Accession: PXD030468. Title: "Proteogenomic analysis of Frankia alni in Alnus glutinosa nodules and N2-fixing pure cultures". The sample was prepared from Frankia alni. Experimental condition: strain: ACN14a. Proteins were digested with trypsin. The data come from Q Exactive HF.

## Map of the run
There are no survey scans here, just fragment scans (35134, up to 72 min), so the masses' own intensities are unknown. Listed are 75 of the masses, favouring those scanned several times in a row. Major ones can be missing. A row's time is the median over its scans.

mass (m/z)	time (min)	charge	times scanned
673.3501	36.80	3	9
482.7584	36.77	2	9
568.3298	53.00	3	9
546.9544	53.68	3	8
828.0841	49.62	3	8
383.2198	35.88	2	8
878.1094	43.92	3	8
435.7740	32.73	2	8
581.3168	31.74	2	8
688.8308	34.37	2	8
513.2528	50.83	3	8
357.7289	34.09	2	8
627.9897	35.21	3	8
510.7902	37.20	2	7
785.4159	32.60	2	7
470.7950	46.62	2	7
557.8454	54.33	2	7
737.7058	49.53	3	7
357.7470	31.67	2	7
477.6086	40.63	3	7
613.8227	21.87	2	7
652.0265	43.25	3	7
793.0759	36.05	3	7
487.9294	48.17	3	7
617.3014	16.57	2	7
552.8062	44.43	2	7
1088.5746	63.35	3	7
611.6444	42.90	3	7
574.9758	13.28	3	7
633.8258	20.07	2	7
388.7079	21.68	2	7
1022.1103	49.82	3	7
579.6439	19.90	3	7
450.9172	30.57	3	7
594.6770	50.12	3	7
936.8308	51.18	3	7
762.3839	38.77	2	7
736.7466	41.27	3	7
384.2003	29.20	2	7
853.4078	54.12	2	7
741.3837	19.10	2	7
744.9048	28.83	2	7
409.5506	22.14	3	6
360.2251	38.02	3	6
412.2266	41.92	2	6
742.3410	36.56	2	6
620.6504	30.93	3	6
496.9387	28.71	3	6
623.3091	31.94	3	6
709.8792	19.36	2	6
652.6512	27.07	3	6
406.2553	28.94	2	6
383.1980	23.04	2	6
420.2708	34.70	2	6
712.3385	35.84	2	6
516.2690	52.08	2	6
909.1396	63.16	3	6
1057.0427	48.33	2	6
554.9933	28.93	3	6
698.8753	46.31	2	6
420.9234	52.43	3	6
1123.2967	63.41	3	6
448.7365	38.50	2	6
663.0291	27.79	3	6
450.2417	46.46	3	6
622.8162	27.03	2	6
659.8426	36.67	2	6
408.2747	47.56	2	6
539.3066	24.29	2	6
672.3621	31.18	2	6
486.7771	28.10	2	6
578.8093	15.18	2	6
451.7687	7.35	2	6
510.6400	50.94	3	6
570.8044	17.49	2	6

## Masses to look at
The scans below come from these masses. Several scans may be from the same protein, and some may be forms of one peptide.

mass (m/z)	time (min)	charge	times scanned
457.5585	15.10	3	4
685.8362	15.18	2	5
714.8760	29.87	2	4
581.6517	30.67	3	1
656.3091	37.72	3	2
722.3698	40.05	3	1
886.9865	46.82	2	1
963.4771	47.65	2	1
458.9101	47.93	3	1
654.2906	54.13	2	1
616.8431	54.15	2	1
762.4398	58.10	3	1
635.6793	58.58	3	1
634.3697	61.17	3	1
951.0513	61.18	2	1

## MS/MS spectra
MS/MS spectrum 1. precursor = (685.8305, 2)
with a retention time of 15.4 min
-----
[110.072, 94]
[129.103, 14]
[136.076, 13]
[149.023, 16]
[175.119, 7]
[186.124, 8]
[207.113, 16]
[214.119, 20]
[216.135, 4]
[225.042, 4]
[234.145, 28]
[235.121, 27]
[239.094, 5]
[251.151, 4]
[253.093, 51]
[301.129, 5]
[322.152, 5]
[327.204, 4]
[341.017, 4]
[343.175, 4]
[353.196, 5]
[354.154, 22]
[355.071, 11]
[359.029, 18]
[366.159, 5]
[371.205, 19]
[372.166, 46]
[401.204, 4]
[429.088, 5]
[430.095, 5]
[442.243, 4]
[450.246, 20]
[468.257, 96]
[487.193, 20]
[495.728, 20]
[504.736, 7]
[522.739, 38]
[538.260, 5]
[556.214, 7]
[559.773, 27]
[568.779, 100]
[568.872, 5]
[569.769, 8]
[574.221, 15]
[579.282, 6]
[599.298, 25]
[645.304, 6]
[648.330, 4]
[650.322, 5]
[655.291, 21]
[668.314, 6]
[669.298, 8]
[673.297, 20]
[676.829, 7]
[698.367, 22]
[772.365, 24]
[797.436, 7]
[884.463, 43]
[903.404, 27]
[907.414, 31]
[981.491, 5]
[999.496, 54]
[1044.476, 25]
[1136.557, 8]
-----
Suggested sequence: AYHDSVVMPHSK [near certain]
Peak identities:
imm. H	110.072
y1-H2O	129.103
imm. Y	136.076
a2	207.113
y2-H2O	216.135
y2	234.145
int(PH)	235.121
int(HD)	253.093
int(YH)	301.129
int(PHS)	322.152
y3-H2O	353.196
b3-H2O	354.154
int(MPH)	366.159
y3	371.205
b3	372.166
int(DSVV)	401.204
y4-H2O	450.246
y4	468.257
b4	487.193
b5-H2O	556.214
y10-H2O^2	559.773
y10^2	568.779
b5	574.221
y5	599.298
a6	645.304
b6-H2O	655.291
b6	673.297
precursor-H2O^2	676.829
y6	698.367
b7	772.365
y7	797.436
y8	884.463
b8	903.404
y9-H2O	981.491
y9	999.496
y10	1136.557
Likely also present: NVIHGSDSVESAR/2 at m/z 685.84, with y1 175.119, b2 214.119, b3 327.204, y6 648.330, y9 907.414, y10 1044.476

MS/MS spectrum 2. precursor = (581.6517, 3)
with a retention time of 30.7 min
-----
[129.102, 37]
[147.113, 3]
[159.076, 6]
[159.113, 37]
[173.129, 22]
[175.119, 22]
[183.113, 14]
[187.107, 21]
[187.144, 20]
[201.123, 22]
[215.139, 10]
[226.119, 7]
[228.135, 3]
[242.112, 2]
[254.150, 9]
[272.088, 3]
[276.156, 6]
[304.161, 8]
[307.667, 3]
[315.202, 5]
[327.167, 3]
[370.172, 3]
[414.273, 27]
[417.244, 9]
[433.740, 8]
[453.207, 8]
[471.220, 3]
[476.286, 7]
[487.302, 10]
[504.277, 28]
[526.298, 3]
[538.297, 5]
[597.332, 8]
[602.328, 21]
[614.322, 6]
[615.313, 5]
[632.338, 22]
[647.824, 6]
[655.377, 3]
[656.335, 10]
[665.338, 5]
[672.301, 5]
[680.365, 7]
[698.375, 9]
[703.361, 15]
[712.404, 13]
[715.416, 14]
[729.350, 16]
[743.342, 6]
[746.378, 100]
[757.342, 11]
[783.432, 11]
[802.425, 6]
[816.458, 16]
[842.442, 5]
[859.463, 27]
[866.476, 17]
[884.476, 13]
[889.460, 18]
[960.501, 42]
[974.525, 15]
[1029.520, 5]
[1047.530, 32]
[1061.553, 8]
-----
Suggested sequence: SVKVPGSGATINQSLER [near certain]
Peak identities:
a2	159.113
int(SL-CO)	173.129
y1	175.119
int(SL-H2O)	183.113
b2	187.107
int(TI-CO)	187.144
int(SL)	201.123
int(TI)	215.139
int(IN)	228.135
int(PGS)	242.112
int(VPG)	254.150
y2	304.161
y5-H2O^2	307.667
b3	315.202
int(PGSGA)	370.172
b4	414.273
y3	417.244
b10-H2O^2	433.740
int(PGSGAT)	471.220
y4	504.277
y5-H2O	614.322
y5-NH3	615.313
y5	632.338
b7	655.377
y13-H2O^2	656.335
y13^2	665.338
b8	712.404
y6-NH3	729.350
y6	746.378
b9	783.432
y7-NH3	842.442
y7	859.463
b10-H2O	866.476
b10	884.476
y8	960.501

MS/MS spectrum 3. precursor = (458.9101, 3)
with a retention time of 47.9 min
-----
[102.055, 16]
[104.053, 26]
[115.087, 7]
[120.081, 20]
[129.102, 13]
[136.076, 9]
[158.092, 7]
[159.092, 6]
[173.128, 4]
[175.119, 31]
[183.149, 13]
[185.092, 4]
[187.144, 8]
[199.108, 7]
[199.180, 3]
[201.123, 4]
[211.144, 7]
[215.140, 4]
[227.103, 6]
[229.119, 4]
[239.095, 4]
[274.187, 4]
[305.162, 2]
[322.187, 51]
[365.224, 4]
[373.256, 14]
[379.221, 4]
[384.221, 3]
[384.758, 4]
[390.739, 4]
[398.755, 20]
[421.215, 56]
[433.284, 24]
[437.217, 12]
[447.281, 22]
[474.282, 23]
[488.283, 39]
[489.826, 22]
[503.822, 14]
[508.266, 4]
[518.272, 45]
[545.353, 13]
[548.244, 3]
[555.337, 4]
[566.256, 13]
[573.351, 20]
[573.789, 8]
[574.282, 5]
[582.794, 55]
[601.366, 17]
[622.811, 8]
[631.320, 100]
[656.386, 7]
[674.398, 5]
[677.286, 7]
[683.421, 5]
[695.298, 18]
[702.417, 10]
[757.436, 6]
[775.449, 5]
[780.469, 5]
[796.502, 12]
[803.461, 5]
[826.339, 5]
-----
Suggested sequence: LPELREEFWR [very likely]
Peak identities:
imm. E	102.055
imm. F	120.081
y1-NH3	158.092
imm. W	159.092
y1	175.119
a2	183.149
b2	211.144
y9^3	421.215
y3	508.266
y7^2	518.272
y8-H2O^2	573.789
y8-NH3^2	574.282
y8^2	582.794
y9-NH3^2	622.811
y9^2	631.320

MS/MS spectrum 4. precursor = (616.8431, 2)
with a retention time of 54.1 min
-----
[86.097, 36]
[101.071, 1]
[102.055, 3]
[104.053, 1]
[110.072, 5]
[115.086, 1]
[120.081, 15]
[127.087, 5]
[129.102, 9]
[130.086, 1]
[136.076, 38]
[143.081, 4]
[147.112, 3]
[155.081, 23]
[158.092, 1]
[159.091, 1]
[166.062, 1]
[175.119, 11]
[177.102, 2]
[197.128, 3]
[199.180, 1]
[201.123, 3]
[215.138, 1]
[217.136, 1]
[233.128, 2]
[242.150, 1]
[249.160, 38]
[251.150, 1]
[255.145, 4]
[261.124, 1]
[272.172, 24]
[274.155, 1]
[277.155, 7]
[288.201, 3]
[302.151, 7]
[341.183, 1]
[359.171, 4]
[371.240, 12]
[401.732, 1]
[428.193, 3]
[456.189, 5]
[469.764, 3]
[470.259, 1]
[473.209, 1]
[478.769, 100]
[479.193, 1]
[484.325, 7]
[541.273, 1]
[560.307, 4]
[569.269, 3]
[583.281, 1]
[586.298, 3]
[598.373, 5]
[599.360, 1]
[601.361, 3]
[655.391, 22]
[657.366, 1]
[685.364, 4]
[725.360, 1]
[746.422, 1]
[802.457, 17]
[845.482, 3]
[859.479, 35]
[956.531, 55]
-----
Suggested sequence: IYPGFGNLVPR [near certain]
Peak identities:
imm. L/I	86.097
imm. F	120.081
int(PG-CO)	127.087
imm. Y	136.076
int(PG)	155.081
y1-NH3	158.092
y1	175.119
int(VP)	197.128
int(YP-CO)	233.128
a2	249.160
y2-NH3	255.145
int(YP)	261.124
y2	272.172
b2	277.155
int(PGF)	302.151
int(PGFG)	359.171
y3	371.240
y7^2	401.732
y9-NH3^2	470.259
y9^2	478.769
y4	484.325
y10^2	560.307
int(PGFGNL)	586.298
y5	598.373
y6	655.391
y7	802.457
y8	859.479
y9	956.531

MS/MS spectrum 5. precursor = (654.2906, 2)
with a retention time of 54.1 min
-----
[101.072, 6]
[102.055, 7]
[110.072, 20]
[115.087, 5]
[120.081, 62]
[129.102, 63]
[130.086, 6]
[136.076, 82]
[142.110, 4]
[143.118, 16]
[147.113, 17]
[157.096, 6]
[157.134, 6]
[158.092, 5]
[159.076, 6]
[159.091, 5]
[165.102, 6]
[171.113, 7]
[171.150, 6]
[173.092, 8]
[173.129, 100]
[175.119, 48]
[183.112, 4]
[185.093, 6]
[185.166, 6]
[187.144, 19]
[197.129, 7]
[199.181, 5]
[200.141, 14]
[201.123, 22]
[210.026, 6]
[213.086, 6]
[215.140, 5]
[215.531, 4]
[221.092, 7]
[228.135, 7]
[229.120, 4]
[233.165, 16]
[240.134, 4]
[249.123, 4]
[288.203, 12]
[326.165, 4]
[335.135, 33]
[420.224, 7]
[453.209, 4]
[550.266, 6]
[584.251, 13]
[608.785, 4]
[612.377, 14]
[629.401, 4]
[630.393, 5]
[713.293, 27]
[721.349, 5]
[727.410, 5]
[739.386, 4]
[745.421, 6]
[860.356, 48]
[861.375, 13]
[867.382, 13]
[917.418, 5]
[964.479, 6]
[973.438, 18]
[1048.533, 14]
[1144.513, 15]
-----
Suggested sequence: YGNLFEMYDR [near certain]
Peak identities:
imm. E	102.055
imm. F	120.081
imm. Y	136.076
y1-NH3	158.092
y1	175.119
b2	221.092
b3	335.135
y3	453.209
y4	584.251
y5	713.293
y6	860.356
y7	973.438
y9	1144.513

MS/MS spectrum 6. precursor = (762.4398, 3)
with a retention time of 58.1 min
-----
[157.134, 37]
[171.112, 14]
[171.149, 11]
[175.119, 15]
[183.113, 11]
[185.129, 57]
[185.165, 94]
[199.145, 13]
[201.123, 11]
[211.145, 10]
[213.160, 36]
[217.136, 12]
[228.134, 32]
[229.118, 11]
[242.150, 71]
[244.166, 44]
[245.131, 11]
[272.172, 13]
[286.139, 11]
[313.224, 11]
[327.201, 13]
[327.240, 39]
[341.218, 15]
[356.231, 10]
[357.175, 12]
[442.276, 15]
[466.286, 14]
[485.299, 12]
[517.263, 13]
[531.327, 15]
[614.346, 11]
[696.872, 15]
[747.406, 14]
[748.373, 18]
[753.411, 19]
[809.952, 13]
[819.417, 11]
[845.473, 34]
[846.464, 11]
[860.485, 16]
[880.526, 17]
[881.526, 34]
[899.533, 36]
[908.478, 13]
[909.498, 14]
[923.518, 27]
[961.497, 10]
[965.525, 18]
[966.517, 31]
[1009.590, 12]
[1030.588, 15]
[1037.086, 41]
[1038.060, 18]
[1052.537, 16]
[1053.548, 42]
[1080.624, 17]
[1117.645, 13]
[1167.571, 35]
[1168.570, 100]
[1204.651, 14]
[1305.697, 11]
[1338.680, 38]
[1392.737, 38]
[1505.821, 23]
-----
Suggested sequence: VLGGLGVAIISTSSGLLTDKQAGK [near certain]
Peak identities:
a2	185.165
b2	213.160
int(LGG)	228.134
b4	327.201
int(LGGL)	341.218
y5	531.327
y14^2	696.872
y7	747.406
y15^2	753.411
y16^2	809.952
y17^2	845.473
y8	860.485
y19^2	923.518
y10	1030.588
y22^2	1037.086
y12	1204.651
y13	1305.697
y14	1392.737
y15	1505.821

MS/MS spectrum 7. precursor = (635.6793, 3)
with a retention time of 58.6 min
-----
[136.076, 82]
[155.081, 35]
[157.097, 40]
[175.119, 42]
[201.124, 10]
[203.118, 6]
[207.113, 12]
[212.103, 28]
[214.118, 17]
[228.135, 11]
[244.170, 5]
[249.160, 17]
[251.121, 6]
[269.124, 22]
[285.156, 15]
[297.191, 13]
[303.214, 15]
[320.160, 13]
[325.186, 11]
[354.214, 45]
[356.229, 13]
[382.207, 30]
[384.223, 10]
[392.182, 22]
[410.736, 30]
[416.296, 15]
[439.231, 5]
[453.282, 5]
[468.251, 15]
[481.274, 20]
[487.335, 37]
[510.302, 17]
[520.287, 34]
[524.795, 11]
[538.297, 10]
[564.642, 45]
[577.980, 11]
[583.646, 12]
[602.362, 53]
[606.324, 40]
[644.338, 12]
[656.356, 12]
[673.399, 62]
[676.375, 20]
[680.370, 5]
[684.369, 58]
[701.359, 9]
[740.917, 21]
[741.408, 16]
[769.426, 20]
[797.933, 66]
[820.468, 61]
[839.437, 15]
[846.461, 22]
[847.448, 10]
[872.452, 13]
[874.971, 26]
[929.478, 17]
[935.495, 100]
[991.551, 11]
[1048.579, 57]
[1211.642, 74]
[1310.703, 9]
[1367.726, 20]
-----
Suggested sequence: GVGPGGLGVYLDFADAIKR [near certain]
Peak identities:
imm. Y	136.076
int(GP)	155.081
b2	157.097
y1	175.119
int(GPG)	212.103
b3	214.118
int(GGL)	228.135
y4^2	244.170
int(GPGG)	269.124
int(GGLG)	285.156
y2	303.214
int(GVY)	320.160
int(PGGL)	325.186
int(PGGLG)	382.207
int(YLD)	392.182
y7^2	410.736
y3	416.296
y8^2	468.251
int(PGGLGV)	481.274
y4	487.335
a7	510.302
b7-H2O	520.287
y9^2	524.795
b7	538.297
y16^3	564.642
y17^3	583.646
y5	602.362
y10^2	606.324
y6	673.399
b9-H2O	676.375
y12^2	684.369
y13^2	740.917
y14^2	769.426
y15^2	797.933
y7	820.468
b10-H2O	839.437
y16^2	846.461
y17^2	874.971
y8	935.495
y9	1048.579
y10	1211.642
y11	1310.703
y12	1367.726

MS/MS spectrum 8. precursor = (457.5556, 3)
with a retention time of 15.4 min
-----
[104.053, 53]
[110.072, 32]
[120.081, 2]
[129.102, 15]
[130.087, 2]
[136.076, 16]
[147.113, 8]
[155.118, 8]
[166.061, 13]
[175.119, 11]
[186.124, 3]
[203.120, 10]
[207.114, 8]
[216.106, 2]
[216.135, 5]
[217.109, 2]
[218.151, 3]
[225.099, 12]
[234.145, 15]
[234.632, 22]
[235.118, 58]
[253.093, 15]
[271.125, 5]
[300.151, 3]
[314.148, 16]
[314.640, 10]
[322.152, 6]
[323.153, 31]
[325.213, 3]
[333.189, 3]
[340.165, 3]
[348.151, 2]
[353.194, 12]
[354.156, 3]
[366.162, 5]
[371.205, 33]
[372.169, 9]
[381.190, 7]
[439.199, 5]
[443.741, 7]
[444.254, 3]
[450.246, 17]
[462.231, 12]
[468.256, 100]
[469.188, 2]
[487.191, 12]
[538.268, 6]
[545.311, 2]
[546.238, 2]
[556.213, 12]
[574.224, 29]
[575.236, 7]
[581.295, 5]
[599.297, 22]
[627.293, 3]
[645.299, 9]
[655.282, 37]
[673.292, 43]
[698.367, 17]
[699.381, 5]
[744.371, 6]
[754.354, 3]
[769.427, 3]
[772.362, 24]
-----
The same neutral mass as scan 1, in a different charge state and at about the same time. Recurring here: that scan's b5, b6, b7, y2, y3, y4, y5 and y6.
Suggested sequence: AYHDSVVMPHSK [near certain]
Peak identities:
imm. M	104.053
imm. H	110.072
y1-H2O	129.102
y1-NH3	130.087
imm. Y	136.076
y1	147.113
a2	207.114
y2-H2O	216.135
int(HS)	225.099
y2	234.145
y4^2	234.632
int(PH)	235.118
int(HD)	253.093
y5^2	300.151
int(PHS)	322.152
y3-H2O	353.194
b3-H2O	354.156
int(MPH)	366.162
y3	371.205
b3	372.169
y4-H2O	450.246
y4	468.256
b4-H2O	469.188
b4	487.191
b5-H2O	556.213
b5	574.224
y5	599.297
a6	645.299
b6-H2O	655.282
b6	673.292
y6	698.367
a7	744.371
b7-H2O	754.354
b7	772.362

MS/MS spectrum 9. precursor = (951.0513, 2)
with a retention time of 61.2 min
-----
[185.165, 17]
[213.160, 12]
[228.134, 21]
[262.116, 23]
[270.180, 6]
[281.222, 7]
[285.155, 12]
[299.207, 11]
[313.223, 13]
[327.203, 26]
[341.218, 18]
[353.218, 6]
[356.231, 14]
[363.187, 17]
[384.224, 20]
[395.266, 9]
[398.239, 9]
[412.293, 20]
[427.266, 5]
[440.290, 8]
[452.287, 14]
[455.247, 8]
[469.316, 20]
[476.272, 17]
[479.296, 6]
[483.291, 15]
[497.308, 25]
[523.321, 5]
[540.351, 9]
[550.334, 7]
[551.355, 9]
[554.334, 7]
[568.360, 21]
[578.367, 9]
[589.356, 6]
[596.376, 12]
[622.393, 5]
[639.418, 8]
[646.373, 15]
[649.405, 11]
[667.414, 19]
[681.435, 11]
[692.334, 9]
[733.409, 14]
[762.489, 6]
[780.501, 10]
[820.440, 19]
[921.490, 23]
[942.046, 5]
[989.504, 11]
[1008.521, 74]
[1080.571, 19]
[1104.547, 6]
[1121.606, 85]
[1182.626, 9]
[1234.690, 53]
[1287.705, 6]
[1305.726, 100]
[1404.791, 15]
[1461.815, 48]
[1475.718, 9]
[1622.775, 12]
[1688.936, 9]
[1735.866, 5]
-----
Against scan 6, this peptide measures about 384.21 Da lighter. Shared peaks include that scan's b2 and b4. Shifted by that mass: scan 6's y7 to 363.187 (y3 here), y8 to 476.272 (y4 here), y10 to 646.373 (y6 here), y12 to 820.440 (y8 here), y13 to 921.490 (y9 here).
Suggested sequence: VLGGLGVAIISTSSGLLTDK [near certain]
Peak identities:
a2	185.165
b2	213.160
int(LGG)	228.134
b3	270.180
int(GGLG)	285.155
a4	299.207
b4	327.203
int(LGGL)	341.218
y3	363.187
a5	412.293
b5	440.290
a6	469.316
y4	476.272
b6-H2O	479.296
b6	497.308
b7-H2O	578.367
y5	589.356
b7	596.376
a8	639.418
y6	646.373
b8-H2O	649.405
b8	667.414
y7	733.409
b9-H2O	762.489
b9	780.501
y8	820.440
y9	921.490
precursor-H2O^2	942.046
y10	1008.521
y11	1121.606
y12	1234.690
y13-H2O	1287.705
y13	1305.726
y14	1404.791
y15	1461.815
y18	1688.936

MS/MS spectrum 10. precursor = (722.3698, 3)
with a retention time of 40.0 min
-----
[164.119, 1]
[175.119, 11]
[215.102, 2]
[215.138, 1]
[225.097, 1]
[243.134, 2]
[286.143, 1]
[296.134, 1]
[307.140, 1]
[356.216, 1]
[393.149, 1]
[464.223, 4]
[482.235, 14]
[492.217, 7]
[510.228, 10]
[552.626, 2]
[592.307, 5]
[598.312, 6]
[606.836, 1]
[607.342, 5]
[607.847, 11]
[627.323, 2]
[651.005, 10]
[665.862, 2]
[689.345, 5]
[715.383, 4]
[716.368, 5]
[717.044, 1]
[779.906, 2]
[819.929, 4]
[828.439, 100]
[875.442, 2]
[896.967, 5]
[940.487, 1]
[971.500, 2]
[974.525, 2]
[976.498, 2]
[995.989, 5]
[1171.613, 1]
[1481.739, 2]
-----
Suggested sequence: VDASHPEVAATVAEATGRLDR [very likely]
Peak identities:
y1	175.119
b2	215.102
int(SH)	225.097
b3	286.143
int(ASH)	296.134
a5	482.235
b5-H2O	492.217
b5	510.228
y18^3	627.323
y19^3	651.005
y13^2	665.862
b14^2	689.345
y14^2	715.383
precursor-H2O^3	716.368
y15^2	779.906
y16-NH3^2	819.929
y16^2	828.439
y17^2	896.967
y18^2	940.487
y9-NH3	971.500
b20^2	995.989
y11-NH3	1171.613

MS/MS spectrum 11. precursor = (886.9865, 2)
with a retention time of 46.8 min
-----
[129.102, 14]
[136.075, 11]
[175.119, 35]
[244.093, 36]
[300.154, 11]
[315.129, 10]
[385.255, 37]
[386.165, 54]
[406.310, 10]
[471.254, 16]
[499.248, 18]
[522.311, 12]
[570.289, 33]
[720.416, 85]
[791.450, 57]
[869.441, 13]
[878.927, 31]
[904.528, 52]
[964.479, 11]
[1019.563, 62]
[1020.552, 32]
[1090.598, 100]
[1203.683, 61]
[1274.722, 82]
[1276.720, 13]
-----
Suggested sequence: no confident match

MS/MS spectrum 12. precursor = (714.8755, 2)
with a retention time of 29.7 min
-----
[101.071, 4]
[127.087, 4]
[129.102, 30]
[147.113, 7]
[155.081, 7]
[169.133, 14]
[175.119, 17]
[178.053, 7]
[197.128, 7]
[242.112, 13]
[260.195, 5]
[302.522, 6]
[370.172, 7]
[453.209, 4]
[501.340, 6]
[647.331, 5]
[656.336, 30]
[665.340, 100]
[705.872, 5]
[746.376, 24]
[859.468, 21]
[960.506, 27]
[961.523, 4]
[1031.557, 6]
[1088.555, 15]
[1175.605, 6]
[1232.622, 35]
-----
Relative to scan 2, this peptide measures about 314.20 Da lighter. Shared peaks include that scan's y1, y6, y7, y8 and y13^2.
Suggested sequence: VPGSGATINQSLER [near certain]
Peak identities:
imm. Q	101.071
int(PG-CO)	127.087
int(PG)	155.081
a2	169.133
y1	175.119
b2	197.128
int(PGS)	242.112
int(PGSGA)	370.172
y13-H2O^2	656.336
y13^2	665.340
precursor-H2O^2	705.872
y6	746.376
y7	859.468
y8	960.506
y9	1031.557
y10	1088.555
y11	1175.605
y12	1232.622

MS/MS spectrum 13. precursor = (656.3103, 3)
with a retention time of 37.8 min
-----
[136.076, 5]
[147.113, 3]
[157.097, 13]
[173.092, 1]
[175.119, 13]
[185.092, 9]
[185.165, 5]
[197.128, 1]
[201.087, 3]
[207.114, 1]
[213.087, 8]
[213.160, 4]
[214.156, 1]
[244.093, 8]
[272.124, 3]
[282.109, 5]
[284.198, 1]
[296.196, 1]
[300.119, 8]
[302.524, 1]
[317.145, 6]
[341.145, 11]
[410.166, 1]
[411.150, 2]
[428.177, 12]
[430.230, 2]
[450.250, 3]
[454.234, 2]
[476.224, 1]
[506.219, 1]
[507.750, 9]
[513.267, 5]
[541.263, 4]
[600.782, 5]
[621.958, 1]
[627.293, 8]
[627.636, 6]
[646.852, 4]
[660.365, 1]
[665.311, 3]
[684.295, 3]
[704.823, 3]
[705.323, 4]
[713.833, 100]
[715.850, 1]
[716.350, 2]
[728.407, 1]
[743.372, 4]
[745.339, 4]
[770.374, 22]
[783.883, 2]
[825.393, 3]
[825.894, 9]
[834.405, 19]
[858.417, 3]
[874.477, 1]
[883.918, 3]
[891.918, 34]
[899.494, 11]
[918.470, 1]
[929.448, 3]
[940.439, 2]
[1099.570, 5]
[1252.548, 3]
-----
Suggested sequence: SPDQIPEADRDYYLER [near certain]
Peak identities:
imm. Y	136.076
a2	157.097
int(EA-CO)	173.092
y1	175.119
b2	185.092
int(EA)	201.087
int(PD)	213.087
int(DQ)	244.093
a3	272.124
b3-H2O	282.109
b3	300.119
int(PDQ)	341.145
b4-H2O	410.166
b4-NH3	411.150
b4	428.177
y7^2	507.750
a5	513.267
b5	541.263
y9^2	600.782
y10^2	665.311
int(PEADRD)	684.295
y11-H2O^2	704.823
y11-NH3^2	705.323
y11^2	713.833
y5	743.372
y12^2	770.374
y13-H2O^2	825.393
y13-NH3^2	825.894
y13^2	834.405
y14^2	891.918
y15^2	940.439

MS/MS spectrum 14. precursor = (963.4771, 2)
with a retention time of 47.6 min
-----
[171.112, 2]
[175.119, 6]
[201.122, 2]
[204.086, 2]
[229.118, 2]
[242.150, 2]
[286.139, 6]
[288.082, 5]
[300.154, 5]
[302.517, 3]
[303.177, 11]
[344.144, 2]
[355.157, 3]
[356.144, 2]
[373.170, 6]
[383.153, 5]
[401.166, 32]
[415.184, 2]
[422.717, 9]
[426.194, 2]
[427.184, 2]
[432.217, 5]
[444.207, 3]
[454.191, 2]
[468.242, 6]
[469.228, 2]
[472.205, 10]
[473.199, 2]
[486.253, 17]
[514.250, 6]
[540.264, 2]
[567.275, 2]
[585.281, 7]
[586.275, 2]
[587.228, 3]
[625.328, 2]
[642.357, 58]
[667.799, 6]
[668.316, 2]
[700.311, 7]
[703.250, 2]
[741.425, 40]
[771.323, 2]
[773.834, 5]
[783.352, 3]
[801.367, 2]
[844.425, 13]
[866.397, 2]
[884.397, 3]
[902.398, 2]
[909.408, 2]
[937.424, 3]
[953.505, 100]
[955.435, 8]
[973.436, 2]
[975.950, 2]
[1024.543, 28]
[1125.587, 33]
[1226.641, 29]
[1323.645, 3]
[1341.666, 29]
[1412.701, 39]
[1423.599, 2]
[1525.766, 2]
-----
Suggested sequence: LGDDIADTTAPDVPIEQR [near certain]
Peak identities:
b2	171.112
y1	175.119
int(DI-CO)	201.122
int(DI)	229.118
b3	286.139
int(GDD)	288.082
int(DIA)	300.154
y2	303.177
int(DDI)	344.144
a4	373.170
b4-H2O	383.153
b4	401.166
int(DDIA)	415.184
y3	432.217
int(PIEQ)	468.242
a5	486.253
b5	514.250
b6-H2O	567.275
b6	585.281
y5-NH3	625.328
y5	642.357
b7	700.311
y6	741.425
b8-H2O	783.352
b8	801.367
b9-H2O	884.397
y8	953.505
b10-H2O	955.435
b10	973.436
y9	1024.543
y10	1125.587
y11	1226.641
y12-H2O	1323.645
y12	1341.666
y13	1412.701

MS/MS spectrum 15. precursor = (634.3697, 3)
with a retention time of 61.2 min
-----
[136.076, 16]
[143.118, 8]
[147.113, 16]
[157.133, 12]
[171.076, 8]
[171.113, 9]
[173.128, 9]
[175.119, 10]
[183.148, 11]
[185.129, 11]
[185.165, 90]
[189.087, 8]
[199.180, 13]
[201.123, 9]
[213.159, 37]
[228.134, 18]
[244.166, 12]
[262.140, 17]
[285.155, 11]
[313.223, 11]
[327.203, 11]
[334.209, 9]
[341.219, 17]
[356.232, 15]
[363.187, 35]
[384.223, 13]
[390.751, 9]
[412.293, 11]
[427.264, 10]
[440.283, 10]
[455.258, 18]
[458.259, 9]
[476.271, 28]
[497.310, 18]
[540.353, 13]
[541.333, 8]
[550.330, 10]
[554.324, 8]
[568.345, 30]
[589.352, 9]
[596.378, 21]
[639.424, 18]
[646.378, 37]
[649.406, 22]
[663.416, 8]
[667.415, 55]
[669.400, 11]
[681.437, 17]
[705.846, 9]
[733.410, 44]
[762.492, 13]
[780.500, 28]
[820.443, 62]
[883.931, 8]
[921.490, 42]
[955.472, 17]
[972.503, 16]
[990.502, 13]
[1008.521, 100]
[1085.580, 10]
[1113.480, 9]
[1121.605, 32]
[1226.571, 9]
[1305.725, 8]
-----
The same neutral mass as scan 9, at another charge and at about the same time. The peaks in common include scan 9's y5, y6, y7, y8, y9, y10, y11 and y13.
Suggested sequence: VLGGLGVAIISTSSGLLTDK [near certain]
Peak identities:
int(LG-CO)	143.118
y1	147.113
int(AI-CO)	157.133
int(ST-H2O)	171.076
int(LG)	171.113
int(IS-CO)	173.128
int(AI)	185.129
a2	185.165
int(ST)	189.087
int(IS)	201.123
b2	213.159
int(LGG)	228.134
y2	262.140
int(GGLG)	285.155
b4	327.203
int(LGGL)	341.219
y3	363.187
a5	412.293
b5	440.283
y4-H2O	458.259
y4	476.271
b6	497.310
y5	589.352
b7	596.378
y6	646.378
b8-H2O	649.406
b8	667.415
y7	733.410
b9-H2O	762.492
b9	780.500
y8	820.443
y9	921.490
y10-H2O	990.502
y10	1008.521
y11	1121.605
y13	1305.725

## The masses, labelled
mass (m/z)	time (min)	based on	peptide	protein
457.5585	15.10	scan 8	AYHDSVVMPHSK	rpsH
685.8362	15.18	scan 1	AYHDSVVMPHSK	rpsH
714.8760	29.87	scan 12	VPGSGATINQSLER	sdhA
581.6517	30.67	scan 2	SVKVPGSGATINQSLER	sdhA
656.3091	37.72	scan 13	SPDQIPEADRDYYLER	sdhA
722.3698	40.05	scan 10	VDASHPEVAATVAEATGRLDR	sdhA
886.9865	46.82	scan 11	unlabelled	-
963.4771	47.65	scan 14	LGDDIADTTAPDVPIEQR	sdhA
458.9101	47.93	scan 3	LPELREEFWR	sdhA
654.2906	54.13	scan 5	YGNLFEMYDR	sdhA
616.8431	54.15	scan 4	IYPGFGNLVPR	sdhA
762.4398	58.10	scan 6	VLGGLGVAIISTSSGLLTDKQAGK	rpsH
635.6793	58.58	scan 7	GVGPGGLGVYLDFADAIKR	sdhA
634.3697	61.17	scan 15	VLGGLGVAIISTSSGLLTDK	rpsH
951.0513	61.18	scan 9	VLGGLGVAIISTSSGLLTDK	rpsH

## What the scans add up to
- Scans 1, 6, 8, 9 and 15: 3 peptides of Small ribosomal subunit protein uS8 (rpsH, Q0RRQ7). These scans cover residues 20-31 and 101-124 of its 136 residues.
- Scans 2, 3, 4, 5, 7, 10, 12, 13 and 14: 9 peptides of succinate dehydrogenase (sdhA, Q0RE27). These scans cover residues 6-23, 312-338, 354-372, 382-391, 476-496 and 537-563 of its 645 residues.